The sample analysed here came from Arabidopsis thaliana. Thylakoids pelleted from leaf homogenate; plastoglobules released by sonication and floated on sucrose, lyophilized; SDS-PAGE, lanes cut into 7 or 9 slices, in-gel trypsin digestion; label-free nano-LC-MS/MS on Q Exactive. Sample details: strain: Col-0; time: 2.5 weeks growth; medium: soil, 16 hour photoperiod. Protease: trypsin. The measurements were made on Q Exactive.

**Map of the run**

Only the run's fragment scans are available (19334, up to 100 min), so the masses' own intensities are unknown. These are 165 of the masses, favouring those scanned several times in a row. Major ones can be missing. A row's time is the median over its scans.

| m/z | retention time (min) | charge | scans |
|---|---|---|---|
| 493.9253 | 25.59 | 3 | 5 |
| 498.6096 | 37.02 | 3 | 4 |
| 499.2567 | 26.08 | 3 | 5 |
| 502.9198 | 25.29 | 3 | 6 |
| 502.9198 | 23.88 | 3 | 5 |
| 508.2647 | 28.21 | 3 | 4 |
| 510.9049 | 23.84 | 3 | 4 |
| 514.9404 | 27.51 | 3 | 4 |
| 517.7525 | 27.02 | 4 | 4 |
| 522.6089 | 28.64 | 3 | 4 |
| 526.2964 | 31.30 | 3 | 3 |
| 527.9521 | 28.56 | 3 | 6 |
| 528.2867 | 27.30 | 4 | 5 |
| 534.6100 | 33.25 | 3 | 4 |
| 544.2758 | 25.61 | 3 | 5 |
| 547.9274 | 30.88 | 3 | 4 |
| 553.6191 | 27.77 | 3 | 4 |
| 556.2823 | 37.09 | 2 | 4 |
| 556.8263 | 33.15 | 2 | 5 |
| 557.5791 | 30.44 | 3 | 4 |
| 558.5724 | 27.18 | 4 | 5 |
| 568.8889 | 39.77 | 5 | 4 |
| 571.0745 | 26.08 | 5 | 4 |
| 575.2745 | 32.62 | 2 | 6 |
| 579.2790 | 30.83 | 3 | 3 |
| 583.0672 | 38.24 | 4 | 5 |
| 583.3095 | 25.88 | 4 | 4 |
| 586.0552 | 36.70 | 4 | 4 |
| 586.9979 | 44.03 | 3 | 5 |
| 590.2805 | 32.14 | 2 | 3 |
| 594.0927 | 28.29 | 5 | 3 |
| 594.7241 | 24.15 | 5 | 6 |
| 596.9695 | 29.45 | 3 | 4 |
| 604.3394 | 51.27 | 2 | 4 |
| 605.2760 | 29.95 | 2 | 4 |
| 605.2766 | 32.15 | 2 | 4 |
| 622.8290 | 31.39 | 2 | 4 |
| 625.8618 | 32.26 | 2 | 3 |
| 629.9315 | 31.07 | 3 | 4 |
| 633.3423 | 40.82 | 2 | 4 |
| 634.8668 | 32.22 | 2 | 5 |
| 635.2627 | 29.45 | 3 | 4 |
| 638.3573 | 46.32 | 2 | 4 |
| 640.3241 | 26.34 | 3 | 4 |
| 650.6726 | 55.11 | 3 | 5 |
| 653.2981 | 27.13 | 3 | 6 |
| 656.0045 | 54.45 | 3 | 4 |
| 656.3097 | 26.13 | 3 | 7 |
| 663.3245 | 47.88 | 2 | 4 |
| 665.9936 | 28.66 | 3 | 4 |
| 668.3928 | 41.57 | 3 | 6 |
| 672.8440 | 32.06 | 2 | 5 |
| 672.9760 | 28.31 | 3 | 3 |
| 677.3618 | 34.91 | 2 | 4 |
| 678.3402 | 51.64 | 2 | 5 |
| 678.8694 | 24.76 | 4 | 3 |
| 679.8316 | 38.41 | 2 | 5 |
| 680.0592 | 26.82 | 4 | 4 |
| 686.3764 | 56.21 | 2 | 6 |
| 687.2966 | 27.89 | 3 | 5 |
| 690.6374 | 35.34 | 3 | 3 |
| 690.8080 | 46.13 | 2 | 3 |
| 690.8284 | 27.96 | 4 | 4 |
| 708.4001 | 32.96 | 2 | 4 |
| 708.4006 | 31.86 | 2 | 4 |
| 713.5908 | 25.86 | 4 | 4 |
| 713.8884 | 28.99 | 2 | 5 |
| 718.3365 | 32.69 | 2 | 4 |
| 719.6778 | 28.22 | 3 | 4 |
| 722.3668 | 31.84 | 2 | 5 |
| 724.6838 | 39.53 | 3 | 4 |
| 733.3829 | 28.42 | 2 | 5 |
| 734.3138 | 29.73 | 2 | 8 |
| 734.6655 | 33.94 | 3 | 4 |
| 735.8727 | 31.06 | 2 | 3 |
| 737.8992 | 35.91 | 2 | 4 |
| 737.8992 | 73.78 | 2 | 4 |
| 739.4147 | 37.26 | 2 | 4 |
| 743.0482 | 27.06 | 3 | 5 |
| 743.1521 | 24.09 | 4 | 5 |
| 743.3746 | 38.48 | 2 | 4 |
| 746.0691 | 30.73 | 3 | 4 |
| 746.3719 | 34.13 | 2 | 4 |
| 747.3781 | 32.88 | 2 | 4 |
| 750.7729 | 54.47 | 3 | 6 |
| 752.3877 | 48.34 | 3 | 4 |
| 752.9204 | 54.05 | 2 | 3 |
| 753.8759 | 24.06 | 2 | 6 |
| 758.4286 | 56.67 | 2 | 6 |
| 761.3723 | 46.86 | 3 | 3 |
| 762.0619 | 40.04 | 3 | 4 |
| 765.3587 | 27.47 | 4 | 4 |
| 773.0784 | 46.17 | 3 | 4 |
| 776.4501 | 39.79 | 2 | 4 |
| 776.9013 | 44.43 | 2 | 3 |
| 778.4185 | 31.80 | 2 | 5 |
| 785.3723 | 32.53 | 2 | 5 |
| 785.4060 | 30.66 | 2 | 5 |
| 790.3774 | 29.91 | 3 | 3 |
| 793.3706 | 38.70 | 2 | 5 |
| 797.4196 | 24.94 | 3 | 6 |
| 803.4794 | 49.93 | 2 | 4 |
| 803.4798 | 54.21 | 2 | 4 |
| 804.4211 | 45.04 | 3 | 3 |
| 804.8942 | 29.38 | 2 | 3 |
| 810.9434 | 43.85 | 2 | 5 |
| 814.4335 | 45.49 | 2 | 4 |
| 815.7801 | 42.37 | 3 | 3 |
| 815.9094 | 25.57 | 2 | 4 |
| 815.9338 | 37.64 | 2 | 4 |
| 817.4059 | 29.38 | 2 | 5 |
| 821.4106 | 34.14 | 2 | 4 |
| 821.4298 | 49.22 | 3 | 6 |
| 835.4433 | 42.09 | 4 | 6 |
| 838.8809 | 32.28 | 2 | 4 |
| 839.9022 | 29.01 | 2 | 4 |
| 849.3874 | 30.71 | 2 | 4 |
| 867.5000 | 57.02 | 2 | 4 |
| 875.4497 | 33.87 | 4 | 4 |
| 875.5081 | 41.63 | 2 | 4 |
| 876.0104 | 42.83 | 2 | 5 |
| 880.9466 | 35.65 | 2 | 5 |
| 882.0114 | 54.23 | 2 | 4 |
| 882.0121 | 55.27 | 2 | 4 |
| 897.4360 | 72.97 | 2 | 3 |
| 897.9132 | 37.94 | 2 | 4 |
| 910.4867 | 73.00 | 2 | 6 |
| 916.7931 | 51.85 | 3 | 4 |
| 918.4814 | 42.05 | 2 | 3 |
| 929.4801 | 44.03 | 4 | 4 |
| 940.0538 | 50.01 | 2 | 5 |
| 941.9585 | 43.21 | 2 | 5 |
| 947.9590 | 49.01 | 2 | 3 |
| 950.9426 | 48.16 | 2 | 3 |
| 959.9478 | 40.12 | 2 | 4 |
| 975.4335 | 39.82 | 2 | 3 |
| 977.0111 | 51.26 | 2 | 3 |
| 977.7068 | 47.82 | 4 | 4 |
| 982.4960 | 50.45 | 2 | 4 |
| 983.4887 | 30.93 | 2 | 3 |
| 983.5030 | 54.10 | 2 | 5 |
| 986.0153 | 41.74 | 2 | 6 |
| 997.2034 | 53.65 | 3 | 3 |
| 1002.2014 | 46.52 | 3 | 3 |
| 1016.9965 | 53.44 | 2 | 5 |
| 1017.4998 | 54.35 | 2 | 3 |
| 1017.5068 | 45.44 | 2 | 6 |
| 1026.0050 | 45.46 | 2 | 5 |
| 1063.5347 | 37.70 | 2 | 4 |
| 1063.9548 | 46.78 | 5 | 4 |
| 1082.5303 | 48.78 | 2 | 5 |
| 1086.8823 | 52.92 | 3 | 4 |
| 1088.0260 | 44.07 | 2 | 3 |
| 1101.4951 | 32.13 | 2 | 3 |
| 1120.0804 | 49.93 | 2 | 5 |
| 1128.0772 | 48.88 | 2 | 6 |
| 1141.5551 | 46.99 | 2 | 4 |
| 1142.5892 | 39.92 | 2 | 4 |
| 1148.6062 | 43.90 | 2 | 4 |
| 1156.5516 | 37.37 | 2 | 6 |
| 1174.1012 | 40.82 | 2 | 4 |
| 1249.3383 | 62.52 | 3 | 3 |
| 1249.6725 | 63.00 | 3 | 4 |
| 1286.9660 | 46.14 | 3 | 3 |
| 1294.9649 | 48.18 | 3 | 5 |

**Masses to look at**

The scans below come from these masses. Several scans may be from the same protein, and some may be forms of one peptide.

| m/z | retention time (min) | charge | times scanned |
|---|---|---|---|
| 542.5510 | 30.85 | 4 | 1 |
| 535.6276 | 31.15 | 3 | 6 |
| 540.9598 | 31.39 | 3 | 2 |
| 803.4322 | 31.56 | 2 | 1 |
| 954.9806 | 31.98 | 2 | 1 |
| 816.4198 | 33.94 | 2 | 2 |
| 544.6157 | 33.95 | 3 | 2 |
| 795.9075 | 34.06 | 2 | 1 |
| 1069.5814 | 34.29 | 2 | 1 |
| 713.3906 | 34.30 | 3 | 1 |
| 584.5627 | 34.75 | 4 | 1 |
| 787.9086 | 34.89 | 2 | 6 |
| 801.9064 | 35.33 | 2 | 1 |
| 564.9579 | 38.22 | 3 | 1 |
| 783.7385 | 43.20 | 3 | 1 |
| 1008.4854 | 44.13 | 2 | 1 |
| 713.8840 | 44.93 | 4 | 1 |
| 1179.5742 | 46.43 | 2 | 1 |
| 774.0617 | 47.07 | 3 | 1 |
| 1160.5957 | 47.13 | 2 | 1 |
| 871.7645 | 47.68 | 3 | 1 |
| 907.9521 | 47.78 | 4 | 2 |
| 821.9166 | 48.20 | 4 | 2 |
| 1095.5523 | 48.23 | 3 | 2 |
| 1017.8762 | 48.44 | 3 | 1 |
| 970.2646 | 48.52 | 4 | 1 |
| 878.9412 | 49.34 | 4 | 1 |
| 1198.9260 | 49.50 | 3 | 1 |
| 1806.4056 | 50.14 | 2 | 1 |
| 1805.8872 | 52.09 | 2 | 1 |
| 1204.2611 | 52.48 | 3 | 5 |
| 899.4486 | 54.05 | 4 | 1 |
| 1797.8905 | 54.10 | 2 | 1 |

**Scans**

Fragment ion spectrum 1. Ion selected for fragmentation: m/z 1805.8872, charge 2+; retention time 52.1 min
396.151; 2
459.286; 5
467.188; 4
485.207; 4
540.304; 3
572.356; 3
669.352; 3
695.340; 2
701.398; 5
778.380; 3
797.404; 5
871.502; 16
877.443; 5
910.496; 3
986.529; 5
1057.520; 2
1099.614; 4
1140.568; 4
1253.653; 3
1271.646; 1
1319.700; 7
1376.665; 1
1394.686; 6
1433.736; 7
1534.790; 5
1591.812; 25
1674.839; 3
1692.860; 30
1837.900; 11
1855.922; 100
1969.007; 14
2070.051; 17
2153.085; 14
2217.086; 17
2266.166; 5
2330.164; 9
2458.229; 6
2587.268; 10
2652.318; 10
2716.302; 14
Peaks accounted for: 572.36 -> y5, 701.40 -> y6 +E, 871.50 -> y8 +GL, 986.53 -> y9 +D, 1099.61 -> y10 +L, 1319.70 -> y12 +GY, 1433.74 -> y13 +N, 1534.79 -> y14 +T, 1591.81 -> y15 +G, 1692.86 -> y16 +T, 1855.92 -> y17 +Y, 1969.01 -> y18 +I, 2070.05 -> y19 +T, 2217.09 -> y20 +M(ox), 2330.16 -> y21 +I, 2458.23 -> y22 +Q, 2587.27 -> y23 +E, 2716.30 -> y24 +E, 485.21 -> b5, 695.34 -> b7 +PL, 1394.69 -> b13, 1674.84 -> y16-H2O, 1837.90 -> y17-H2O, 2153.09 -> y20-CH4SO, 2266.17 -> y21-CH4SO, 2652.32 -> y24-CH4SO, 396.15 -> b4-H2O, 467.19 -> b5-H2O, 778.38 -> b8-H2O, 877.44 -> b9-H2O, 1376.67 -> b13-H2O, 540.30 -> internal PLTVE, 669.35 -> internal PLTVEE
Best hit: (pyro)-QSQSAPLTVEEQIM(ox)TIYTGTNGYLDGLEIGQVR
Probability correct: 0.99
Competing matches: none close

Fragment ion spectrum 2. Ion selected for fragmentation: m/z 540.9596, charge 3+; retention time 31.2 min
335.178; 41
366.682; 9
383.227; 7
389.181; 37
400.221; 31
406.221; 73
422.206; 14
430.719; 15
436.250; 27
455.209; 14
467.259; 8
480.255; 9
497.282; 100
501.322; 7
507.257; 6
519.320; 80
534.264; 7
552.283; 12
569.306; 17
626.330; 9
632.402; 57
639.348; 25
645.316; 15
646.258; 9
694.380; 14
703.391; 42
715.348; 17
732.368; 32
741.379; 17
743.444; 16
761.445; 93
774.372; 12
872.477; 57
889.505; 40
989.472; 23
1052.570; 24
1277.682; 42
Peaks accounted for: none
Best hit: no confident match

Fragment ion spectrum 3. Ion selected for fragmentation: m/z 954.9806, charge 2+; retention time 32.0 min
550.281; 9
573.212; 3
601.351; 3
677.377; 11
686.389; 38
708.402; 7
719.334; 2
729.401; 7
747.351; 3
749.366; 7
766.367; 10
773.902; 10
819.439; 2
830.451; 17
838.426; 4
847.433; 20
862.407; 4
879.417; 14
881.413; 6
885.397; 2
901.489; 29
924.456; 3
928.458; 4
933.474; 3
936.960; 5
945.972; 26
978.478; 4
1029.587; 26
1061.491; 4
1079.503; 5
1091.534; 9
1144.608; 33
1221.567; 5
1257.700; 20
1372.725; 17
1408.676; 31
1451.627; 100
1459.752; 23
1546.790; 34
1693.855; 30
Peaks accounted for: 601.35 -> y5, 729.40 -> y6 +Q, 830.45 -> y7 +T, 901.49 -> y8 +A, 1029.59 -> y9 +K, 1144.61 -> y10 +D, 1257.70 -> y11 +L, 1372.73 -> y12 +D, 1459.75 -> y13 +S, 1546.79 -> y14 +S, 773.90 -> y14++, 1693.86 -> y15 +F, 847.43 -> y15++, 1079.50 -> b10, 838.43 -> y15-H2O++, 1061.49 -> b10-H2O, 945.97 -> prec-H2O++
Best hit: SQFSSDLDKATQNQLAR
Probability correct: 0.99
Competing matches: none close

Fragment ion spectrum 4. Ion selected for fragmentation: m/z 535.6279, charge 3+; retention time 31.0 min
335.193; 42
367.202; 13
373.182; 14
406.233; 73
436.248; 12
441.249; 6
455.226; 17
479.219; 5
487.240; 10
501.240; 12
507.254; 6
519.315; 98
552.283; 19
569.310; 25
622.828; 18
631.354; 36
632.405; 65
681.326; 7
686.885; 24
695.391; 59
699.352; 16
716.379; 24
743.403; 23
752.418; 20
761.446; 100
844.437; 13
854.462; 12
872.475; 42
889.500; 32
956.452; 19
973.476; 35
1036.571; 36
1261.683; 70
Peaks accounted for: 335.19 -> y3 +STK, 406.23 -> y4 +A, 519.32 -> y5 +I, 632.41 -> y6 +I, 761.45 -> y7 +E, 889.50 -> y8 +Q, 1036.57 -> y9 +F, 1261.68 -> y11 +PQ, 631.35 -> y11++, 695.39 -> y12++ +K, 752.42 -> y13++ +N, 441.25 -> b4, 569.31 -> b5 +Q, 716.38 -> b6 +F, 844.44 -> b7 +Q, 973.48 -> b8 +E, 487.24 -> b8++, 872.48 -> y8-NH3, 436.25 -> y8-H2O++, 622.83 -> y11-NH3++, 686.89 -> y12-NH3++, 743.40 -> y13-H2O++, 552.28 -> b5-NH3, 699.35 -> b6-NH3, 956.45 -> b8-NH3
Best hit: TNKPQFQEIIASTK
Probability correct: 0.99
Competing matches: none close

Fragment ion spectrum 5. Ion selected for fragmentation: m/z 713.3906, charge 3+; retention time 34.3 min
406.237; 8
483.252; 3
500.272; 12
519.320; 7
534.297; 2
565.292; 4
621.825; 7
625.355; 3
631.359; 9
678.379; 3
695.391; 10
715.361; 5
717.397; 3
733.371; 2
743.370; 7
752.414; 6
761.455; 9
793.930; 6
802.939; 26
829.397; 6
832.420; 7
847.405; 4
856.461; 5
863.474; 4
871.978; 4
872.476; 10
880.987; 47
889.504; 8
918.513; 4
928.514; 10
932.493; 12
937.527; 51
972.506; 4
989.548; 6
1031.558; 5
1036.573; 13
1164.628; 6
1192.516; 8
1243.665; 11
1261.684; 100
Relative to scan 4, this peptide measures about 533.29 Da heavier. Recurring here: that scan's y4, y5, y7, y8, y9, y11, y12++ and y13++.
Peaks accounted for: 406.24 -> y4, 519.32 -> y5 +I, 761.46 -> y7 +EI, 889.50 -> y8 +Q, 1036.57 -> y9 +F, 1164.63 -> y10 +Q, 1261.68 -> y11 +P, 695.39 -> y12++ +K, 752.41 -> y13++ +N, 802.94 -> y14++ +T, 880.99 -> y15++ +K(fo), 937.53 -> y16++ +L, 625.36 -> y16+++, 534.30 -> b4, 872.48 -> y8-NH3, 1243.67 -> y11-H2O, 793.93 -> y14-H2O++, 871.98 -> y15-H2O++, 928.51 -> y16-H2O++
Best hit: TYLK(fo)TNKPQFQEIIASTK
Probability correct: 0.90
Competing matches: none close

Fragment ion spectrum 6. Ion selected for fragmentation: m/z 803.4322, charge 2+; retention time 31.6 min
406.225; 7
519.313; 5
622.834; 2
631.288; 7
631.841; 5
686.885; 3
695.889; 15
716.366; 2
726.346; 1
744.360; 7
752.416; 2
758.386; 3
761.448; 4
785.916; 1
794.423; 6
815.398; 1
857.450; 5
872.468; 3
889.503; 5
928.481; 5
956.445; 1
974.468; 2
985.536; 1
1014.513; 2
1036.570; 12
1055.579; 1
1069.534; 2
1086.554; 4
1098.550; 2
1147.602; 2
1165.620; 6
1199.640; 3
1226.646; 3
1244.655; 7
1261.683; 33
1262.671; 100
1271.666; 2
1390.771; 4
Relative to scan 4, this peptide measures about 0.99 Da heavier. Shared peaks include scan 4's y5, y7, y8 and y9. Moved by the same mass, divided by the ion's charge: that scan's b8 to 974.47, y11 to 1262.67, y11++ to 631.84, y12++ to 695.89.
Peaks accounted for: 519.31 -> y5, 761.45 -> y7 +EI, 889.50 -> y8 +Q, 1036.57 -> y9 +F, 1165.62 -> y10 +Q(deam), 1262.67 -> y11 +P, 631.84 -> y11++, 1390.77 -> y12 +K, 695.89 -> y12++, 974.47 -> b8, 1271.67 -> b11 +IIA, 872.47 -> y8-NH3, 1147.60 -> y10-H2O, 1244.66 -> y11-H2O, 622.83 -> y11-H2O++, 686.89 -> y12-H2O++, 956.45 -> b8-H2O, 1069.53 -> b9-H2O, 794.42 -> prec-H2O++, 744.36 -> internal PQ(deam)FQEI
Best hit: TNKPQ(deam)FQEIIASTK
Probability correct: 0.98
Competing matches: none close

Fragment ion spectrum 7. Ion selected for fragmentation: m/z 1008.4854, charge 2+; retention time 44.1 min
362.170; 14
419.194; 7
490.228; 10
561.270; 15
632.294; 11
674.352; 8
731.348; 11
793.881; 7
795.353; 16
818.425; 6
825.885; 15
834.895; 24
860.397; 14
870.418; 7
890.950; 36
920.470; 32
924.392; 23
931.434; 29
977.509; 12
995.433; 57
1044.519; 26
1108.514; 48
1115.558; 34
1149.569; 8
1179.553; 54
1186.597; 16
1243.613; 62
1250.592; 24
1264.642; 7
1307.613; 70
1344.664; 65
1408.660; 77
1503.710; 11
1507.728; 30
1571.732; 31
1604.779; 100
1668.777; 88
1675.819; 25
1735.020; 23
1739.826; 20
Peaks accounted for: 632.29 -> y4, 795.35 -> y5 +Y, 924.39 -> y6 +E, 995.43 -> y7 +A, 1108.51 -> y8 +L, 1179.55 -> y9 +A, 1250.59 -> y10 +A, 1307.61 -> y11 +G, 1408.66 -> y12 +T, 1571.73 -> y13 +Y, 1668.78 -> y14 +P, 834.90 -> y14++, 1739.83 -> y15 +A, 870.42 -> y15++, 731.35 -> y5-CH4SO, 860.40 -> y6-CH4SO, 931.43 -> y7-CH4SO, 1044.52 -> y8-CH4SO, 1115.56 -> y9-CH4SO, 1186.60 -> y10-CH4SO, 1243.61 -> y11-CH4SO, 1344.66 -> y12-CH4SO, 1507.73 -> y13-CH4SO, 1604.78 -> y14-CH4SO, 825.89 -> y14-H2O++, 1675.82 -> y15-CH4SO, 362.17 -> internal PYT, 419.19 -> internal PYTG, 490.23 -> internal PYTGA, 561.27 -> internal PYTGAA
Best hit: YLAPYTGAALAEYFM(ox)YR
Probability correct: 0.99
Competing matches: none close

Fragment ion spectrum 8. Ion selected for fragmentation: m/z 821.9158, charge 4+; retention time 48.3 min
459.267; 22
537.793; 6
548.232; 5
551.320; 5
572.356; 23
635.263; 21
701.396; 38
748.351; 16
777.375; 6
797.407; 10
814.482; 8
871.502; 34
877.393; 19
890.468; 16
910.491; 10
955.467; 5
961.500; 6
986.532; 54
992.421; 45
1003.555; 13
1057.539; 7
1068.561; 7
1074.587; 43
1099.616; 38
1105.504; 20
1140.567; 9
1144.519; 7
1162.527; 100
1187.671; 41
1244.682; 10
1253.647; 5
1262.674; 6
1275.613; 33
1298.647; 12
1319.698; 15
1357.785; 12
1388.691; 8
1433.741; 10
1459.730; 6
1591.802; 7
Against scan 1, the neutral mass is about 326.13 Da lighter. Shared peaks include scan 1's y5, y6, y8, y9, y10, y12, y13 and y15. Shifted by that mass: scan 1's b13 to 1068.56 (b10 here).
Peaks accounted for: 459.27 -> y4, 572.36 -> y5 +I, 701.40 -> y6 +E, 814.48 -> y7 +L, 871.50 -> y8 +G, 986.53 -> y9 +D, 1099.62 -> y10 +L, 1262.67 -> y11 +Y, 1319.70 -> y12 +G, 1433.74 -> y13 +N, 1591.80 -> y15 +GT, 955.47 -> b9, 1068.56 -> b10 +I, 1244.68 -> y11-H2O, 551.32 -> b6-H2O, 1298.65 -> b12-H2O
Best hit: SAPLTVEEQIM(ox)TIYTGTNGYLDGLEIGQVR
Probability correct: 0.90
Competing matches: none close

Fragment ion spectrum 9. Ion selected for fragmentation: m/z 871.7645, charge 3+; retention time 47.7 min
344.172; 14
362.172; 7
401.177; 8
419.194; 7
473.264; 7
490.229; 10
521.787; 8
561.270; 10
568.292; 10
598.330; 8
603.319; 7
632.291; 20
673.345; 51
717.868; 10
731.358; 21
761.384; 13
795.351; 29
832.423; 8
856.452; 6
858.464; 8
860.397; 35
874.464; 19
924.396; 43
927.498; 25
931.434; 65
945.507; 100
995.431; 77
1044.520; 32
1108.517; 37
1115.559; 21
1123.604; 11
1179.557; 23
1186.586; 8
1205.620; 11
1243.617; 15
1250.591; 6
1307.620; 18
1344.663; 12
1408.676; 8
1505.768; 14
Against scan 7, this peptide measures about 597.32 Da heavier. Recurring here: that scan's y4, y5, y6, y7, y8, y9, y10 and y11.
Peaks accounted for: 632.29 -> y4, 795.35 -> y5 +Y, 924.40 -> y6 +E, 995.43 -> y7 +A, 1108.52 -> y8 +L, 1179.56 -> y9 +A, 1250.59 -> y10 +A, 1307.62 -> y11 +G, 761.38 -> b7, 874.46 -> b8 +L, 945.51 -> b9 +A, 1205.62 -> b11 +PY, 1505.77 -> b15, 568.29 -> y4-CH4SO, 731.36 -> y5-CH4SO, 860.40 -> y6-CH4SO, 931.43 -> y7-CH4SO, 1044.52 -> y8-CH4SO, 1115.56 -> y9-CH4SO, 1186.59 -> y10-CH4SO, 1243.62 -> y11-CH4SO, 1344.66 -> y12-CH4SO, 856.45 -> b8-H2O, 927.50 -> b9-H2O, 362.17 -> internal PYT, 419.19 -> internal PYTG, 490.23 -> internal PYTGA, 561.27 -> internal PYTGAA
Best hit: SPATLQYLAPYTGAALAEYFM(ox)YR
Probability correct: 0.98
Competing matches: none close

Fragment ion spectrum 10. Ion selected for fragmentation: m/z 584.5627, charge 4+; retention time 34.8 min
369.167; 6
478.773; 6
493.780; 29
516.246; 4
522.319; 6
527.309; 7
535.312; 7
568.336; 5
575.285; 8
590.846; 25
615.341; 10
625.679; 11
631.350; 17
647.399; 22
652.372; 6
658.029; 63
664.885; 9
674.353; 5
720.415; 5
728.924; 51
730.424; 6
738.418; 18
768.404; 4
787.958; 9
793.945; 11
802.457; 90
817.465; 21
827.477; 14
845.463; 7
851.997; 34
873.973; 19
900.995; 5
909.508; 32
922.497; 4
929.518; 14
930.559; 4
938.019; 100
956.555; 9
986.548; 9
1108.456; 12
Peaks accounted for: 522.32 -> y9++, 590.85 -> y10++ +H, 647.40 -> y11++ +L, 728.92 -> y12++ +Y, 802.46 -> y13++ +F, 535.31 -> y13+++, 852.00 -> y14++ +V, 568.34 -> y14+++, 909.51 -> y15++ +D, 938.02 -> y16++ +G, 625.68 -> y16+++, 986.55 -> y17++ +P, 658.03 -> y17+++, 493.78 -> y17++++, 720.42 -> y12-NH3++, 793.95 -> y13-NH3++, 901.00 -> y15-NH3++, 929.52 -> y16-NH3++, 516.25 -> internal PGDVF
Best hit: EAYPGDVFYLHSRLLERAAK
Probability correct: 0.90
Competing matches: none close

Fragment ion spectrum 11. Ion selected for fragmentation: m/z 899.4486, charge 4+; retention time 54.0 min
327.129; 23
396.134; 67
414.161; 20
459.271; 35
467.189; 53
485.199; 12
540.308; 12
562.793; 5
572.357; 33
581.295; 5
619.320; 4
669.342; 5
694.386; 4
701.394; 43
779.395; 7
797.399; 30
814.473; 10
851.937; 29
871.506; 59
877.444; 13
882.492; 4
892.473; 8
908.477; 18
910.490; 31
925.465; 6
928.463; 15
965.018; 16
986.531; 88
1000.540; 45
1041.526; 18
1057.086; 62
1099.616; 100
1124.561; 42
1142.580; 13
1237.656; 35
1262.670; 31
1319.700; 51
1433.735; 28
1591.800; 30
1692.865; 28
Relative to scan 1, the neutral mass is about 15.99 Da lighter. Recurring here: scan 1's y6, y8, y9, y10, y12, y13, y15 and y16.
Peaks accounted for: 459.27 -> y4, 572.36 -> y5 +I, 701.39 -> y6 +E, 814.47 -> y7 +L, 871.51 -> y8 +G, 986.53 -> y9 +D, 1099.62 -> y10 +L, 1262.67 -> y11 +Y, 1319.70 -> y12 +G, 1433.74 -> y13 +N, 1591.80 -> y15 +GT, 1692.87 -> y16 +T, 928.46 -> y17++ +Y, 327.13 -> b3 +(pyro)-QSQ, 414.16 -> b4 +S, 485.20 -> b5 +A, 467.19 -> b5-H2O, 877.44 -> b9-H2O, 669.34 -> internal PLTVEE
Best hit: (pyro)-QSQSAPLTVEEQIMTIYTGTNGYLDGLEIGQVR
Probability correct: 0.99
Competing matches: none close

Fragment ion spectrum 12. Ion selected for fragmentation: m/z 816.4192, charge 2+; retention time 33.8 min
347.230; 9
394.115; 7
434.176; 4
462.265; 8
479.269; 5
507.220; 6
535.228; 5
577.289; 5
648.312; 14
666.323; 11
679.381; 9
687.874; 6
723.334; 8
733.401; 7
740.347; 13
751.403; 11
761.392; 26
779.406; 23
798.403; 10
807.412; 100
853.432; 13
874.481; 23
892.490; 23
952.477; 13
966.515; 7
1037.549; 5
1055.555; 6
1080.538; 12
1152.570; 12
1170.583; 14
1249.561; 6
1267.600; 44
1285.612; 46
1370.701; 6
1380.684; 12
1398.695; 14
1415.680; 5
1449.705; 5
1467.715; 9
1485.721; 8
Peaks accounted for: 347.23 -> y3 +LSK, 577.29 -> y5 +DD, 740.35 -> y6 +Y, 853.43 -> y7 +I, 966.52 -> y8 +I, 687.87 -> y11++ +H(cam)TL, 666.32 -> b5, 779.41 -> b6 +I, 892.49 -> b7 +I, 1055.56 -> b8 +Y, 1170.58 -> b9 +D, 1285.61 -> b10 +D, 1398.70 -> b11 +L, 1485.72 -> b12 +S, 434.18 -> b3-H2O, 535.23 -> b4-H2O, 648.31 -> b5-H2O, 761.39 -> b6-H2O, 874.48 -> b7-H2O, 1037.55 -> b8-H2O, 1152.57 -> b9-H2O, 1267.60 -> b10-H2O, 1380.68 -> b11-H2O, 1467.72 -> b12-H2O, 1370.70 -> a11, 807.41 -> prec-H2O++
Best hit: EQH(cam)TLIIYDDLSK
Probability correct: 0.75
Competing matches: none close

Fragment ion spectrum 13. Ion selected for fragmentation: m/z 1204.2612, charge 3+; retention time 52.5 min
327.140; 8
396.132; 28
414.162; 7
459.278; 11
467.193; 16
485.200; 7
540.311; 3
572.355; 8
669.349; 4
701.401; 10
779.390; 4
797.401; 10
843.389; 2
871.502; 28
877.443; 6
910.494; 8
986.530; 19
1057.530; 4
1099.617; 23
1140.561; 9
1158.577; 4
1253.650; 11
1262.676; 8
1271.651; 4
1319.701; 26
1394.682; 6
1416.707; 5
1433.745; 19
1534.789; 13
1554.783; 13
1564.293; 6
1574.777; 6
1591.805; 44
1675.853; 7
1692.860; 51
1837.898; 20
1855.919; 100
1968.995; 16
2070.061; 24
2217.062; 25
Same neutral mass as scan 1, in a different charge state and at about the same time. Recurring here: scan 1's y12, y13, y14, y15, y16, y17, y18 and y19.
Peaks accounted for: 572.36 -> y5, 701.40 -> y6 +E, 871.50 -> y8 +GL, 986.53 -> y9 +D, 1099.62 -> y10 +L, 1262.68 -> y11 +Y, 1319.70 -> y12 +G, 1433.75 -> y13 +N, 1534.79 -> y14 +T, 1591.81 -> y15 +G, 1692.86 -> y16 +T, 1855.92 -> y17 +Y, 1969.00 -> y18 +I, 2070.06 -> y19 +T, 414.16 -> b4, 485.20 -> b5 +A, 1394.68 -> b13, 1416.71 -> y13-NH3, 1574.78 -> y15-NH3, 1675.85 -> y16-NH3, 1837.90 -> y17-H2O, 1554.78 -> y28-H2O++, 467.19 -> b5-H2O, 877.44 -> b9-H2O, 669.35 -> internal PLTVEE
Best hit: (pyro)-QSQSAPLTVEEQIM(ox)TIYTGTNGYLDGLEIGQVR
Probability correct: 0.99
Competing matches: none close

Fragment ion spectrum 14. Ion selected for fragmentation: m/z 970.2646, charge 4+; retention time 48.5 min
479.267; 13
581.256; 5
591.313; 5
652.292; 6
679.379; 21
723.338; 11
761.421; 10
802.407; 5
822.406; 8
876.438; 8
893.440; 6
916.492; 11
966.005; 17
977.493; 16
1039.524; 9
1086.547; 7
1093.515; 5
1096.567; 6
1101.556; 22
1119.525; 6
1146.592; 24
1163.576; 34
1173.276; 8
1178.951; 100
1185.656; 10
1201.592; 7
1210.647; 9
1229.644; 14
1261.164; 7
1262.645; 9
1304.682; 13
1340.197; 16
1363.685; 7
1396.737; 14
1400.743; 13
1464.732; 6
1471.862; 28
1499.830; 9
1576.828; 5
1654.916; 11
Peaks accounted for: 802.41 -> y6, 1101.56 -> y9 +EGI, 1229.64 -> y10 +K, 1576.83 -> y13 +SFL, 1039.52 -> y18++, 1146.59 -> y20++ +TL, 1210.65 -> y21++ +K, 1261.16 -> y22++ +T, 1304.68 -> y23++ +S, 1340.20 -> y24++ +A, 1396.74 -> y25++ +I, 1178.95 -> y31+++, 916.49 -> y32++++ +K, 966.01 -> prec-NH3++++
Best hit: TNKPQFQEIIASTKTLTAEAESFLKEGIQEQLER
Probability correct: 0.90
Competing matches: none close

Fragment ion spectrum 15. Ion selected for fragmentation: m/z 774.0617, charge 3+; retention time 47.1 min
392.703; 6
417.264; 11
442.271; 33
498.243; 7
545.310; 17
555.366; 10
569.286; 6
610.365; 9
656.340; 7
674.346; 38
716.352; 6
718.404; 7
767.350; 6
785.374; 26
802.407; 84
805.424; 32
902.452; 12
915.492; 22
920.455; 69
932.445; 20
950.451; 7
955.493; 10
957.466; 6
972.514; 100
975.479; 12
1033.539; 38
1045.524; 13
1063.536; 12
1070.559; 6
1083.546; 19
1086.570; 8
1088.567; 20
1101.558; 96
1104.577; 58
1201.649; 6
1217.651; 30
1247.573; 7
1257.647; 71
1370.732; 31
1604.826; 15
Peaks accounted for: 545.31 -> y4, 674.35 -> y5 +E, 802.41 -> y6 +Q, 915.49 -> y7 +I, 972.51 -> y8 +G, 1101.56 -> y9 +E, 1257.65 -> y10 +K(fo), 1370.73 -> y11 +L, 1604.83 -> y13 +SF, 716.35 -> b7, 950.45 -> b9 +SF, 1063.54 -> b10 +L, 656.34 -> y5-H2O, 392.70 -> y6-H2O++, 955.49 -> y8-NH3, 1083.55 -> y9-H2O, 785.37 -> b8-H2O, 932.45 -> b9-H2O, 1045.52 -> b10-H2O
Best hit: TLTAEAESFLK(fo)EGIQEQLER
Probability correct: 0.40
Competing matches: none close

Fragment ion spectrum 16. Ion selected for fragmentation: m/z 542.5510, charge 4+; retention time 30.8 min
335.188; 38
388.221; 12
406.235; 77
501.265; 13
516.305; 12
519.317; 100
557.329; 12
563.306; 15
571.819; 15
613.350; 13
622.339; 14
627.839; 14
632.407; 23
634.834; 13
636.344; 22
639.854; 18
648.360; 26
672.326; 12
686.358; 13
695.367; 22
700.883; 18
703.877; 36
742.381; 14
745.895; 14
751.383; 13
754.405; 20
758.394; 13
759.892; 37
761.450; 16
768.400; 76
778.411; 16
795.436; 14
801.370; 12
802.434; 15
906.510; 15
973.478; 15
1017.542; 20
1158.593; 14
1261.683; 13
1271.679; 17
Peaks accounted for: 335.19 -> y3 +STK, 406.24 -> y4 +A, 519.32 -> y5 +I, 632.41 -> y6 +I, 761.45 -> y7 +E, 1261.68 -> y11, 778.41 -> b6, 906.51 -> b7 +K, 639.85 -> b10++ +PQF, 703.88 -> b11++ +Q, 768.40 -> b12++ +E, 388.22 -> y4-H2O, 622.34 -> y11-H2O++, 695.37 -> b11-NH3++, 759.89 -> b12-NH3++
Best hit: TYLK(cam)TNKPQFQEIIASTK
Probability correct: 0.25
Competing matches: (cam)-TYLKTNKPQFQEIIASTK, 0.10

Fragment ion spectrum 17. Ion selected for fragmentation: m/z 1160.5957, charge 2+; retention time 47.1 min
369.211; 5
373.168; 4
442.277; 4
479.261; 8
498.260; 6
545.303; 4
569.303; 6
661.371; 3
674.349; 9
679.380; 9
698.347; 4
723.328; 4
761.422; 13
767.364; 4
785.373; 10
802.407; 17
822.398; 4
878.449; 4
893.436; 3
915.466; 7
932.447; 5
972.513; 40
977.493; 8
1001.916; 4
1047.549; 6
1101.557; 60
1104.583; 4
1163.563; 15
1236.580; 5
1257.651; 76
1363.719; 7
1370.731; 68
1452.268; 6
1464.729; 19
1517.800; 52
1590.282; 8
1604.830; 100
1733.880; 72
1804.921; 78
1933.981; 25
Peaks accounted for: 545.30 -> y4, 674.35 -> y5 +E, 802.41 -> y6 +Q, 972.51 -> y8 +GI, 1101.56 -> y9 +E, 1257.65 -> y10 +K(fo), 1370.73 -> y11 +L, 1517.80 -> y12 +F, 1604.83 -> y13 +S, 1733.88 -> y14 +E, 1804.92 -> y15 +A, 369.21 -> b4-H2O, 498.26 -> b5-H2O, 785.37 -> b8-H2O, 932.45 -> b9-H2O
Best hit: TLTAEAESFLK(fo)EGIQEQLER
Probability correct: 0.90
Competing matches: none close

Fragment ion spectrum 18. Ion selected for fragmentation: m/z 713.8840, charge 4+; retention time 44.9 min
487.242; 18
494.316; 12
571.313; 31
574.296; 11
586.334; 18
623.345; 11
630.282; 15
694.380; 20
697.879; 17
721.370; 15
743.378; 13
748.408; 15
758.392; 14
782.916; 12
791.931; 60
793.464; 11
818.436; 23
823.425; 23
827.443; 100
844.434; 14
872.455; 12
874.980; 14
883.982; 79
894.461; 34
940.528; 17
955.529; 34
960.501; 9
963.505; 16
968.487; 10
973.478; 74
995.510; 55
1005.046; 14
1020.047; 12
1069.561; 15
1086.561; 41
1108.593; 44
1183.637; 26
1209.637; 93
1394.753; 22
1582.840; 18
Relative to scan 14, this peptide measures about 1025.52 Da lighter. Moved by the same mass, divided by the ion's charge: scan 14's y21++ to 697.88 (y12++ here), y22++ to 748.41 (y13++ here), y23++ to 791.93 (y14++ here), y24++ to 827.44 (y15++ here), y25++ to 883.98 (y16++ here).
Peaks accounted for: 623.35 -> y5, 694.38 -> y6 +A, 823.43 -> y7 +E, 894.46 -> y8 +A, 995.51 -> y9 +T, 1108.59 -> y10 +L, 1209.64 -> y11 +T, 1394.75 -> y12 +K(cam), 697.88 -> y12++, 748.41 -> y13++ +T, 1582.84 -> y14 +S, 791.93 -> y14++, 827.44 -> y15++ +A, 883.98 -> y16++ +I, 940.53 -> y17++ +I, 1005.05 -> y18++ +E, 844.43 -> b7, 973.48 -> b8 +E, 487.24 -> b8++, 1086.56 -> b9 +I, 782.92 -> y14-H2O++, 818.44 -> y15-H2O++, 874.98 -> y16-H2O++, 721.37 -> b13-NH3++, 743.38 -> internal PQFQEI
Best hit: TNKPQFQEIIASTK(cam)TLTAEAESFLK
Probability correct: 0.90
Competing matches: none close

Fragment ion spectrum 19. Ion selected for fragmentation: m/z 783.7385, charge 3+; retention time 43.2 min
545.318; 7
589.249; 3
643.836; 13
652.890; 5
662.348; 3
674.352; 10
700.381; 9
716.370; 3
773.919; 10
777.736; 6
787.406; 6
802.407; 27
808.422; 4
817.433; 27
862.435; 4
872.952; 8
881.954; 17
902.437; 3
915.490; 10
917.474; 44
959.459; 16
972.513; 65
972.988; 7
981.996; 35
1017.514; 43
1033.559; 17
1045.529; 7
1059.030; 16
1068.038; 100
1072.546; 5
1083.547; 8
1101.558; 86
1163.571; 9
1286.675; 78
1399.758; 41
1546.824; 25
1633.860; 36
Against scan 17, the neutral mass is about 29.02 Da heavier. Recurring here: that scan's y5, y6, y8 and y9. Shifted by that mass: scan 17's y10 to 1286.68, y11 to 1399.76, y12 to 1546.82, y13 to 1633.86.
Peaks accounted for: 674.35 -> y5, 802.41 -> y6 +Q, 915.49 -> y7 +I, 972.51 -> y8 +G, 1101.56 -> y9 +E, 1286.68 -> y10 +K(cam), 643.84 -> y10++, 1399.76 -> y11 +L, 700.38 -> y11++, 1546.82 -> y12 +F, 773.92 -> y12++, 1633.86 -> y13 +S, 817.43 -> y13++, 881.95 -> y14++ +E, 917.47 -> y15++ +A, 982.00 -> y16++ +E, 1017.51 -> y17++ +A, 1068.04 -> y18++ +T, 1083.55 -> y9-H2O, 808.42 -> y13-H2O++, 872.95 -> y14-H2O++, 972.99 -> y16-H2O++, 1059.03 -> y18-H2O++, 1045.53 -> b10-H2O, 777.74 -> prec-H2O+++
Best hit: TLTAEAESFLK(cam)EGIQEQLER
Probability correct: 0.90
Competing matches: none close

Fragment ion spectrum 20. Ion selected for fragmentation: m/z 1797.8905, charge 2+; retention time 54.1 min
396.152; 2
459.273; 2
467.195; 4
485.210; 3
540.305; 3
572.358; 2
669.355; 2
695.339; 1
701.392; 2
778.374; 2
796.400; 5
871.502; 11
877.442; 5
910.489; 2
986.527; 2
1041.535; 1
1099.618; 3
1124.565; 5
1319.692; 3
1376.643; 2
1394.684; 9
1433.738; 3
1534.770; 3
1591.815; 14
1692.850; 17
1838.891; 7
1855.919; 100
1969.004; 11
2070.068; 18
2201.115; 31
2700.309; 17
Same neutral mass as scan 11, at another charge and at about the same time. Shared peaks include that scan's y6, y8, y9, y10, y12, y13, y15 and y16.
Peaks accounted for: 459.27 -> y4, 572.36 -> y5 +I, 701.39 -> y6 +E, 871.50 -> y8 +GL, 986.53 -> y9 +D, 1099.62 -> y10 +L, 1319.69 -> y12 +GY, 1433.74 -> y13 +N, 1534.77 -> y14 +T, 1591.82 -> y15 +G, 1692.85 -> y16 +T, 1855.92 -> y17 +Y, 1969.00 -> y18 +I, 2070.07 -> y19 +T, 2201.12 -> y20 +M, 2700.31 -> y24, 695.34 -> b7, 1394.68 -> b13, 1838.89 -> y17-NH3, 396.15 -> b4-H2O, 467.20 -> b5-H2O, 778.37 -> b8-H2O, 877.44 -> b9-H2O, 1376.64 -> b13-H2O, 540.31 -> internal PLTVE
Best hit: (pyro)-QSQSAPLTVEEQIMTIYTGTNGYLDGLEIGQVR
Probability correct: 0.99
Competing matches: none close

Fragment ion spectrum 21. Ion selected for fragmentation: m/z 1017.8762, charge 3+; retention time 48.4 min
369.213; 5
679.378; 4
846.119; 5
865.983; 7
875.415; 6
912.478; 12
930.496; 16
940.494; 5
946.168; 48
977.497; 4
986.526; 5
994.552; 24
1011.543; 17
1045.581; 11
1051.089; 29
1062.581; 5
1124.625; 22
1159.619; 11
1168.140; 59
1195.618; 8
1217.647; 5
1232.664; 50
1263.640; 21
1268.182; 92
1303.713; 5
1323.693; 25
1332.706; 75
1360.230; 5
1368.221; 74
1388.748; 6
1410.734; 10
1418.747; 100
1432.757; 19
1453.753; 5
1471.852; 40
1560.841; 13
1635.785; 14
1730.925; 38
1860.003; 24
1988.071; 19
Peaks accounted for: 1062.58 -> y8, 1303.71 -> y10 +QL, 1432.76 -> y11 +E, 1560.84 -> y12 +Q, 1730.93 -> y14 +GI, 865.98 -> y14++, 1860.00 -> y15 +E, 930.50 -> y15++, 1988.07 -> y16 +K, 994.55 -> y16++, 1051.09 -> y17++ +L, 1124.63 -> y18++ +F, 1168.14 -> y19++ +S, 1232.66 -> y20++ +E, 1268.18 -> y21++ +A, 1332.71 -> y22++ +E, 1368.22 -> y23++ +A, 912.48 -> y23+++, 1418.75 -> y24++ +T, 946.17 -> y24+++, 1045.58 -> y8-NH3, 1159.62 -> y19-NH3++, 1323.69 -> y22-H2O++, 369.21 -> b4-H2O, 1011.54 -> prec-H2O+++
Best hit: TLTAEAESFLKEGIQEQLERFLLQEK picked at isotope +1
Probability correct: 0.99
Competing matches: none close

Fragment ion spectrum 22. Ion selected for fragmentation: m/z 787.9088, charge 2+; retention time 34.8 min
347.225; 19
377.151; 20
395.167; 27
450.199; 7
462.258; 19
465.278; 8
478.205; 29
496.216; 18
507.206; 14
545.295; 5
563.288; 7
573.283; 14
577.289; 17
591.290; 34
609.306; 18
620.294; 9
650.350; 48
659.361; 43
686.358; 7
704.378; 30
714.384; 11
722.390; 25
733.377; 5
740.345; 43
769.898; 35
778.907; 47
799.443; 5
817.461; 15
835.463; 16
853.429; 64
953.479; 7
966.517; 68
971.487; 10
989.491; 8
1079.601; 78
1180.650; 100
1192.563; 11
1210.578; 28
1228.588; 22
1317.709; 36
Peaks accounted for: 347.23 -> y3 +LSK, 462.26 -> y4 +D, 577.29 -> y5 +D, 740.35 -> y6 +Y, 853.43 -> y7 +I, 966.52 -> y8 +I, 1079.60 -> y9 +L, 1180.65 -> y10 +T, 1317.71 -> y11 +H, 659.36 -> y11++, 395.17 -> b3 +EQH, 496.22 -> b4 +T, 609.31 -> b5 +L, 722.39 -> b6 +I, 835.46 -> b7 +I, 1228.59 -> b10 +YDD, 650.35 -> y11-H2O++, 714.38 -> y12-H2O++, 377.15 -> b3-H2O, 478.21 -> b4-H2O, 591.29 -> b5-H2O, 704.38 -> b6-H2O, 817.46 -> b7-H2O, 1210.58 -> b10-H2O, 778.91 -> prec-H2O++
Best hit: EQHTLIIYDDLSK
Probability correct: 0.99
Competing matches: none close

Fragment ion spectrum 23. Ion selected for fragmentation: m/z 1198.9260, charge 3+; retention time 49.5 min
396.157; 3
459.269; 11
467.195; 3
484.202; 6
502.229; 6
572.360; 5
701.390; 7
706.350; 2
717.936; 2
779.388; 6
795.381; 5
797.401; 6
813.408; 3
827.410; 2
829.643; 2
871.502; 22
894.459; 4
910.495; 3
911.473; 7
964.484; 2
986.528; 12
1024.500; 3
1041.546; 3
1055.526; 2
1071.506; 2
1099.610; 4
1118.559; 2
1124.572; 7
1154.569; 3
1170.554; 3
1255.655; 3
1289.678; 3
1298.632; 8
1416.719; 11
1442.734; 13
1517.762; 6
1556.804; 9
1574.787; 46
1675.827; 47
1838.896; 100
Peaks accounted for: 459.27 -> y4, 572.36 -> y5 +I, 701.39 -> y6 +E, 871.50 -> y8 +GL, 986.53 -> y9 +D, 1099.61 -> y10 +L, 1416.72 -> y13 +N(-nh3)GY, 1517.76 -> y14 +T, 1574.79 -> y15 +G, 1675.83 -> y16 +T, 1838.90 -> y17 +Y, 502.23 -> b5, 813.41 -> b8 +PLT, 1170.55 -> b11 +VEE, 1298.63 -> b12 +Q, 779.39 -> y15-NH3++, 894.46 -> b9-H2O, 1024.50 -> b10-NH3
Best hit: QSQSAPLTVEEQIMTIYTGTN(-nh3)GYLDGLEIGQVR
Probability correct: 0.40
Competing matches: none close

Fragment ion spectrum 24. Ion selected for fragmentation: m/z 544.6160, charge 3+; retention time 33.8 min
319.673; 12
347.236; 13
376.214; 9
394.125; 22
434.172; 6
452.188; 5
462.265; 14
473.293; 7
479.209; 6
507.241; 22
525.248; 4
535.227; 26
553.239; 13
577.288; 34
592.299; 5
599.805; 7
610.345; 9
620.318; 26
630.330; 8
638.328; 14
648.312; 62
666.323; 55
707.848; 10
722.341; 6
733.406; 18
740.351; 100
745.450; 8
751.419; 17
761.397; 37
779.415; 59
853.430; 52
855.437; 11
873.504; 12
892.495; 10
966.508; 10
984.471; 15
Peaks accounted for: 347.24 -> y3 +LSK, 462.27 -> y4 +D, 577.29 -> y5 +D, 740.35 -> y6 +Y, 853.43 -> y7 +I, 966.51 -> y8 +I, 452.19 -> b3 +EQH(cam), 553.24 -> b4 +T, 666.32 -> b5 +L, 779.42 -> b6 +I, 892.50 -> b7 +I, 722.34 -> y6-H2O, 434.17 -> b3-H2O, 535.23 -> b4-H2O, 648.31 -> b5-H2O, 761.40 -> b6-H2O, 525.25 -> a4, 638.33 -> a5, 751.42 -> a6, 394.13 -> internal YDD
Best hit: EQH(cam)TLIIYDDLSK
Probability correct: 0.40
Competing matches: (cam)-EQHTLIIYDDLSK, 0.25; E(cam)QHTLIIYDDLSK, 0.05

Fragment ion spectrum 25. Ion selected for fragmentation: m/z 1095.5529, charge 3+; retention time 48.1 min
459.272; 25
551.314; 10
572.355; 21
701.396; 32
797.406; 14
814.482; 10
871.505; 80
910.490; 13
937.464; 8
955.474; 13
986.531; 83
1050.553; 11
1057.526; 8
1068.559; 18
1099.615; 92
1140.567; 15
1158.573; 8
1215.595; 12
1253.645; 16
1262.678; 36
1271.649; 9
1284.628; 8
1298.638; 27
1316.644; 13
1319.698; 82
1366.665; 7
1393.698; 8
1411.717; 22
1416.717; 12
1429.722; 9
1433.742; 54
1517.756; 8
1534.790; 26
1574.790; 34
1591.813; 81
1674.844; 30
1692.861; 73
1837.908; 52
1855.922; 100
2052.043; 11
Same neutral mass as scan 8, at another charge and at about the same time. The peaks in common include scan 8's y7, y8, y9, y10, y11, y12, y13 and y15.
Peaks accounted for: 459.27 -> y4, 572.36 -> y5 +I, 701.40 -> y6 +E, 814.48 -> y7 +L, 871.51 -> y8 +G, 986.53 -> y9 +D, 1099.62 -> y10 +L, 1262.68 -> y11 +Y, 1319.70 -> y12 +G, 1433.74 -> y13 +N, 1534.79 -> y14 +T, 1591.81 -> y15 +G, 1692.86 -> y16 +T, 1855.92 -> y17 +Y, 955.47 -> b9, 1068.56 -> b10 +I, 1215.60 -> b11 +M(ox), 1316.64 -> b12 +T, 1429.72 -> b13 +I, 1416.72 -> y13-NH3, 1517.76 -> y14-NH3, 1674.84 -> y16-H2O, 1837.91 -> y17-H2O, 2052.04 -> y19-H2O, 937.46 -> b9-H2O, 1050.55 -> b10-H2O, 1298.64 -> b12-H2O, 1411.72 -> b13-H2O, 1574.79 -> b14-H2O
Best hit: SAPLTVEEQIM(ox)TIYTGTNGYLDGLEIGQVR
Probability correct: 0.99
Competing matches: none close

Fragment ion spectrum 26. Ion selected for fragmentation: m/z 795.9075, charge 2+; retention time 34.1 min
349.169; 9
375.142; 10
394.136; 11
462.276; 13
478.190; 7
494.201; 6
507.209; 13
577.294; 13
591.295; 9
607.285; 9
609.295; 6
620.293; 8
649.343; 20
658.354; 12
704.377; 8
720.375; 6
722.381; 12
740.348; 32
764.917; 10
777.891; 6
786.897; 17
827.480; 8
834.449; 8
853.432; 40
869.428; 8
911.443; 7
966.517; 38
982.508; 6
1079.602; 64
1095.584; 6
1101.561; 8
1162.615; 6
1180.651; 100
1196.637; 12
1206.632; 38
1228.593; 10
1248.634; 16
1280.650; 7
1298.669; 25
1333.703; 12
Compared with scan 22, the neutral mass is about 16.00 Da heavier. Shared peaks include that scan's y6, y7, y8, y9 and y10. Moved by the same mass: that scan's y11 to 1333.70.
Peaks accounted for: 740.35 -> y6, 853.43 -> y7 +I, 966.52 -> y8 +I, 1079.60 -> y9 +L, 1180.65 -> y10 +T, 1333.70 -> y11 +H(ox), 658.35 -> y11-H2O++, 722.38 -> y12-H2O++, 394.14 -> b3-NH3, 494.20 -> b4-H2O, 607.29 -> b5-H2O, 720.38 -> b6-H2O, 786.90 -> prec-H2O++, 507.21 -> internal IYDD
Best hit: EQH(ox)TLIIYDDLSK
Probability correct: 0.75
Competing matches: none close

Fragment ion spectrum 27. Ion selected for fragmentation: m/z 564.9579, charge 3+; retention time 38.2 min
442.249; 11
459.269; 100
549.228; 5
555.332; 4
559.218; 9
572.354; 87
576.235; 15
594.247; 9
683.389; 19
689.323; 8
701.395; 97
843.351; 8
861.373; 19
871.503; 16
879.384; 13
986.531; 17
Against scan 8, the neutral mass is about 1591.78 Da lighter. Shared peaks include that scan's y4, y5, y6, y8 and y9.
Peaks accounted for: 459.27 -> y4, 572.35 -> y5 +I, 701.40 -> y6 +E, 871.50 -> y8 +GL, 986.53 -> y9 +D, 879.38 -> b9, 555.33 -> y5-NH3, 683.39 -> y6-H2O, 689.32 -> b7-H2O, 861.37 -> b9-H2O
Best hit: TGTNGYLDGLEIGQVR
Probability correct: 0.90
Competing matches: none close

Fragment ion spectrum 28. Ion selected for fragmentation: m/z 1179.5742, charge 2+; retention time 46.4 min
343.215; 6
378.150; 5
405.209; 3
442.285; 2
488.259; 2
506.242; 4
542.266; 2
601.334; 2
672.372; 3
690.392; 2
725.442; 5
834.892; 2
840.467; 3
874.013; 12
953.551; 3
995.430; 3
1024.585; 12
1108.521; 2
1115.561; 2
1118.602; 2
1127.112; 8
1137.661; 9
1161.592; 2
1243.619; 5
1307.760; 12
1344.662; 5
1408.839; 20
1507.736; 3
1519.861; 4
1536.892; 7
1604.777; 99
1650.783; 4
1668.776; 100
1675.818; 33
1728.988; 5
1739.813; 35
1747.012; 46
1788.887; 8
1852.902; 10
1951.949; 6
Relative to scan 7, the neutral mass is about 342.18 Da heavier. Shared peaks include that scan's y7, y8, y14, y14++ and y15.
Peaks accounted for: 995.43 -> y7, 1108.52 -> y8 +L, 1668.78 -> y14, 834.89 -> y14++, 1739.81 -> y15 +A, 1852.90 -> y16 +L, 1115.56 -> y9-CH4SO, 1243.62 -> y11-CH4SO, 1344.66 -> y12-CH4SO, 1604.78 -> y14-CH4SO, 1675.82 -> y15-CH4SO, 601.33 -> b5-H2O, 672.37 -> b6-H2O, 1161.59 -> b11-H2O
Best hit: TLQYLAPYTGAALAEYFM(ox)YR
Probability correct: 0.90
Competing matches: none close

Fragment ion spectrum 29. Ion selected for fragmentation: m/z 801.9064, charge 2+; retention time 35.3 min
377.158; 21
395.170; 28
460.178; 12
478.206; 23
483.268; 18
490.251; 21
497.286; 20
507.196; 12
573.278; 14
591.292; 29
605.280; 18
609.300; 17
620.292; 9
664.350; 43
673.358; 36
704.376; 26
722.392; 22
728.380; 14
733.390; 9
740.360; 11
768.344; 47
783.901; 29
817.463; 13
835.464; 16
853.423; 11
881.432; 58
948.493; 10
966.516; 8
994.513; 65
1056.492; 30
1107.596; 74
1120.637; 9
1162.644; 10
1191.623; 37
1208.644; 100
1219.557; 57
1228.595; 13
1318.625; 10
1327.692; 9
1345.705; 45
Relative to scan 22, this peptide measures about 28.00 Da heavier. The peaks in common include scan 22's b3, b5, b6, b7 and b10. Shifted by that mass: scan 22's y4 to 490.25, y5 to 605.28, y6 to 768.34, y7 to 881.43, y8 to 994.51.
Peaks accounted for: 490.25 -> y4, 605.28 -> y5 +D, 768.34 -> y6 +Y, 881.43 -> y7 +I, 994.51 -> y8 +I, 1107.60 -> y9 +L, 1208.64 -> y10 +T, 1345.71 -> y11 +H, 673.36 -> y11++, 395.17 -> b3 +EQH, 609.30 -> b5 +TL, 722.39 -> b6 +I, 835.46 -> b7 +I, 1228.60 -> b10 +YDD, 1191.62 -> y10-NH3, 1327.69 -> y11-H2O, 664.35 -> y11-H2O++, 728.38 -> y12-H2O++, 377.16 -> b3-H2O, 478.21 -> b4-H2O, 591.29 -> b5-H2O, 704.38 -> b6-H2O, 817.46 -> b7-H2O
Best hit: EQHTLIIYDDLS(fo)K
Probability correct: 0.85
Competing matches: none close

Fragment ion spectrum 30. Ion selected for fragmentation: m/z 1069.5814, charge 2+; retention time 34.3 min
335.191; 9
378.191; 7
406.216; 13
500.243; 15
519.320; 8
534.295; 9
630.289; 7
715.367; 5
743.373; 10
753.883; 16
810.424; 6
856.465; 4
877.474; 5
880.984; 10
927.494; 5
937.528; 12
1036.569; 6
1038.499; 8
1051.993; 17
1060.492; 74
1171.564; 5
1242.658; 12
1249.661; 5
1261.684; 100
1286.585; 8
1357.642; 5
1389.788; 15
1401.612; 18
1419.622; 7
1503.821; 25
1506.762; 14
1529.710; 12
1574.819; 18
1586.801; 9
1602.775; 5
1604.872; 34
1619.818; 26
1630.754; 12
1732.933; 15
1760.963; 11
Peaks accounted for: none
Best hit: no confident match

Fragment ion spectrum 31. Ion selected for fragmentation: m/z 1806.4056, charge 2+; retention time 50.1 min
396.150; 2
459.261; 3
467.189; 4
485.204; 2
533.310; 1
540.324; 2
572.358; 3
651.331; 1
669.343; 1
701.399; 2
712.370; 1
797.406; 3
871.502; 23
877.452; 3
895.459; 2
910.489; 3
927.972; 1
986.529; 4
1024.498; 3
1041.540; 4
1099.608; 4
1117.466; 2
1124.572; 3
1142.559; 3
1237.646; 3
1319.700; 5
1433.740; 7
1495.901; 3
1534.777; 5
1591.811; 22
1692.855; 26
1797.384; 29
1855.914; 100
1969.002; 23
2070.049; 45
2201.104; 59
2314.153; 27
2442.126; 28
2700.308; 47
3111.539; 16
Compared with scan 20, this peptide measures about 17.03 Da heavier. Recurring here: scan 20's y14, y15, y16, y17, y18, y19, y20 and y24. Shifted by that mass: scan 20's b7 to 712.37.
Peaks accounted for: 459.26 -> y4, 572.36 -> y5 +I, 701.40 -> y6 +E, 871.50 -> y8 +GL, 986.53 -> y9 +D, 1099.61 -> y10 +L, 1319.70 -> y12 +GY, 1433.74 -> y13 +N, 1534.78 -> y14 +T, 1591.81 -> y15 +G, 1692.86 -> y16 +T, 1855.91 -> y17 +Y, 1969.00 -> y18 +I, 2070.05 -> y19 +T, 2201.10 -> y20 +M, 2314.15 -> y21 +I, 2700.31 -> y24 +EEQ, 712.37 -> b7, 1041.54 -> b10 +TVE, 485.20 -> b5-NH3, 895.46 -> b9-NH3, 1024.50 -> b10-NH3, 1797.38 -> prec-H2O++, 669.34 -> internal PLTVEE
Best hit: QSQSAPLTVEEQIMTIYTGTNGYLDGLEIGQVR
Probability correct: 0.99
Competing matches: none close

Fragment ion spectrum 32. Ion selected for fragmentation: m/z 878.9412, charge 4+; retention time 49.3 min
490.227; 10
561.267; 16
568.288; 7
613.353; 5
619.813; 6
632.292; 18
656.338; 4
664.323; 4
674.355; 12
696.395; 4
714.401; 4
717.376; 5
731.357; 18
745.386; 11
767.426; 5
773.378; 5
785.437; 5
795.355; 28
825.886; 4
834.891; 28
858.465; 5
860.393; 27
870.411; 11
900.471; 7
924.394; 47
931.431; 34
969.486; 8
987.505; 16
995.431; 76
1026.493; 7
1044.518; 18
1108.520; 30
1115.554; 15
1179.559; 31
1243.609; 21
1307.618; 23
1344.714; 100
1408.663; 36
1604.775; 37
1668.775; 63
Against scan 9, the neutral mass is about 899.46 Da heavier. Shared peaks include scan 9's y4, y5, y6, y7, y8, y9 and y11.
Peaks accounted for: 632.29 -> y4, 795.36 -> y5 +Y, 924.39 -> y6 +E, 995.43 -> y7 +A, 1108.52 -> y8 +L, 1179.56 -> y9 +A, 1307.62 -> y11 +GA, 1408.66 -> y12 +T, 1668.78 -> y14 +PY, 834.89 -> y14++, 870.41 -> y15++ +A, 613.35 -> b6, 714.40 -> b7 +T, 785.44 -> b8 +A, 900.47 -> b9 +D, 987.51 -> b10 +S, 568.29 -> y4-CH4SO, 731.36 -> y5-CH4SO, 860.39 -> y6-CH4SO, 931.43 -> y7-CH4SO, 1044.52 -> y8-CH4SO, 1115.55 -> y9-CH4SO, 1243.61 -> y11-CH4SO, 1604.78 -> y14-CH4SO, 825.89 -> y14-H2O++, 696.40 -> b7-H2O, 767.43 -> b8-H2O, 969.49 -> b10-H2O, 561.27 -> internal PYTGAA, 674.36 -> internal PATLQY
Best hit: TIVVAETADSPATLQYLAPYTGAALAEYFM(ox)YR
Probability correct: 0.90
Competing matches: none close

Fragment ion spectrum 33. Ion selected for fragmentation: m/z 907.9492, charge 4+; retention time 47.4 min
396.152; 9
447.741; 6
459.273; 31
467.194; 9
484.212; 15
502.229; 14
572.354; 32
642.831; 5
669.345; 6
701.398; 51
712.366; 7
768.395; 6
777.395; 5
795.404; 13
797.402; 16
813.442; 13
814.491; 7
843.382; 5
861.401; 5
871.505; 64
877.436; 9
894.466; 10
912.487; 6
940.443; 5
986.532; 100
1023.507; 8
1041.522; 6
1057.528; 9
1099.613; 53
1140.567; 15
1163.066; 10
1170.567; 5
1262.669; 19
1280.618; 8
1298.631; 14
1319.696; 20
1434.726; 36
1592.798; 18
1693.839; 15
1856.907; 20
Against scan 31, this peptide measures about 16.97 Da heavier. Shared peaks include that scan's b10, y4, y5, y6, y8, y9, y10 and y12.
Peaks accounted for: 459.27 -> y4, 572.35 -> y5 +I, 701.40 -> y6 +E, 814.49 -> y7 +L, 871.51 -> y8 +G, 986.53 -> y9 +D, 1099.61 -> y10 +L, 1262.67 -> y11 +Y, 1319.70 -> y12 +G, 1434.73 -> y13 +N(deam), 768.40 -> y14++ +T, 1592.80 -> y15 +G, 1693.84 -> y16 +T, 1856.91 -> y17 +Y, 502.23 -> b5, 712.37 -> b7 +PL, 912.49 -> b9 +TV, 1041.52 -> b10 +E, 1170.57 -> b11 +E, 1298.63 -> b12 +Q, 484.21 -> b5-H2O, 795.40 -> b8-H2O, 894.47 -> b9-H2O, 1023.51 -> b10-H2O, 1280.62 -> b12-H2O, 669.35 -> internal PLTVEE
Best hit: QSQSAPLTVEEQIM(ox)TIYTGTN(deam)GYLDGLEIGQVR
Probability correct: 0.98
Competing matches: none close

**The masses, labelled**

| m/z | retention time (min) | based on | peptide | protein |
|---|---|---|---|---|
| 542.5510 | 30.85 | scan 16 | TYLK(cam)TNKPQFQEIIASTK (only a guess) | atpA, if the peptide is right |
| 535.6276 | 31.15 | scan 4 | TNKPQFQEIIASTK | atpA |
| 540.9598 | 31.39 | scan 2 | unknown | - |
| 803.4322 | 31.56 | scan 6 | TNKPQ(deam)FQEIIASTK | atpA |
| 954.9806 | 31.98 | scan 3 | SQFSSDLDKATQNQLAR | atpA |
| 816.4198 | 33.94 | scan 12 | EQH(cam)TLIIYDDLSK (uncertain) | atpA, if the peptide is right |
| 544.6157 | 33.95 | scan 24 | EQH(cam)TLIIYDDLSK (only a guess) | atpA, if the peptide is right |
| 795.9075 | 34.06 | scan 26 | EQH(ox)TLIIYDDLSK (uncertain) | atpA, if the peptide is right |
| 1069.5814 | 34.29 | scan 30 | unknown | - |
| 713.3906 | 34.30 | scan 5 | TYLK(fo)TNKPQFQEIIASTK | atpA |
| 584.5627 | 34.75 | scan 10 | EAYPGDVFYLHSRLLERAAK | atpA |
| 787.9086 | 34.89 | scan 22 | EQHTLIIYDDLSK | atpA |
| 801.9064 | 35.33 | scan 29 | EQHTLIIYDDLS(fo)K | atpA |
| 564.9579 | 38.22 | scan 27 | TGTNGYLDGLEIGQVR | atpA |
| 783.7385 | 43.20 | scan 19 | TLTAEAESFLK(cam)EGIQEQLER | atpA |
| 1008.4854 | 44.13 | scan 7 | YLAPYTGAALAEYFM(ox)YR | atpA |
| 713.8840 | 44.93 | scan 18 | TNKPQFQEIIASTK(cam)TLTAEAESFLK | atpA |
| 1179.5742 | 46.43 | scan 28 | TLQYLAPYTGAALAEYFM(ox)YR | atpA |
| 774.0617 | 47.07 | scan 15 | TLTAEAESFLK(fo)EGIQEQLER (only a guess) | atpA, if the peptide is right |
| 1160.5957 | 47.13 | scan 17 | TLTAEAESFLK(fo)EGIQEQLER | atpA |
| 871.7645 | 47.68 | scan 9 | SPATLQYLAPYTGAALAEYFM(ox)YR | atpA |
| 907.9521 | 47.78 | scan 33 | QSQSAPLTVEEQIM(ox)TIYTGTN(deam)GYLDGLEIGQVR | atpA |
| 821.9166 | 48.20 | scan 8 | SAPLTVEEQIM(ox)TIYTGTNGYLDGLEIGQVR | atpA |
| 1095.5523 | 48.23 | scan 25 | SAPLTVEEQIM(ox)TIYTGTNGYLDGLEIGQVR | atpA |
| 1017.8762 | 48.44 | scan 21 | TLTAEAESFLKEGIQEQLERFLLQEK picked at isotope +1 | atpA |
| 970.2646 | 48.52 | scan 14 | TNKPQFQEIIASTKTLTAEAESFLKEGIQEQLER | atpA |
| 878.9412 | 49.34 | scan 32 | TIVVAETADSPATLQYLAPYTGAALAEYFM(ox)YR | atpA |
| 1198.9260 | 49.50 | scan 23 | QSQSAPLTVEEQIMTIYTGTN(-nh3)GYLDGLEIGQVR (only a guess) | atpA, if the peptide is right |
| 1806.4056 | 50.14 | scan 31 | QSQSAPLTVEEQIMTIYTGTNGYLDGLEIGQVR | atpA |
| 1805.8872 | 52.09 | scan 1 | (pyro)-QSQSAPLTVEEQIM(ox)TIYTGTNGYLDGLEIGQVR | atpA |
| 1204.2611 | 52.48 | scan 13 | (pyro)-QSQSAPLTVEEQIM(ox)TIYTGTNGYLDGLEIGQVR | atpA |
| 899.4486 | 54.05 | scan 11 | (pyro)-QSQSAPLTVEEQIMTIYTGTNGYLDGLEIGQVR | atpA |
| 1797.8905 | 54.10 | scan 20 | (pyro)-QSQSAPLTVEEQIMTIYTGTNGYLDGLEIGQVR | atpA |

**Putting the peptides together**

- Scans 1, 3, 4, 5, 6, 7, 8, 9, 10, 11, 13, 14, 17, 18, 19, 20, 21, 22, 25, 27, 28, 29, 31, 32 and 33: 16 peptides of ATP synthase subunit alpha, chloroplastic (atpA, P56757). These scans cover residues 222-266, 285-304, 397-413, 423-455 and 463-506 of its 507 residues. Scans 12, 15, 16, 23, 24 and 26 may belong here too.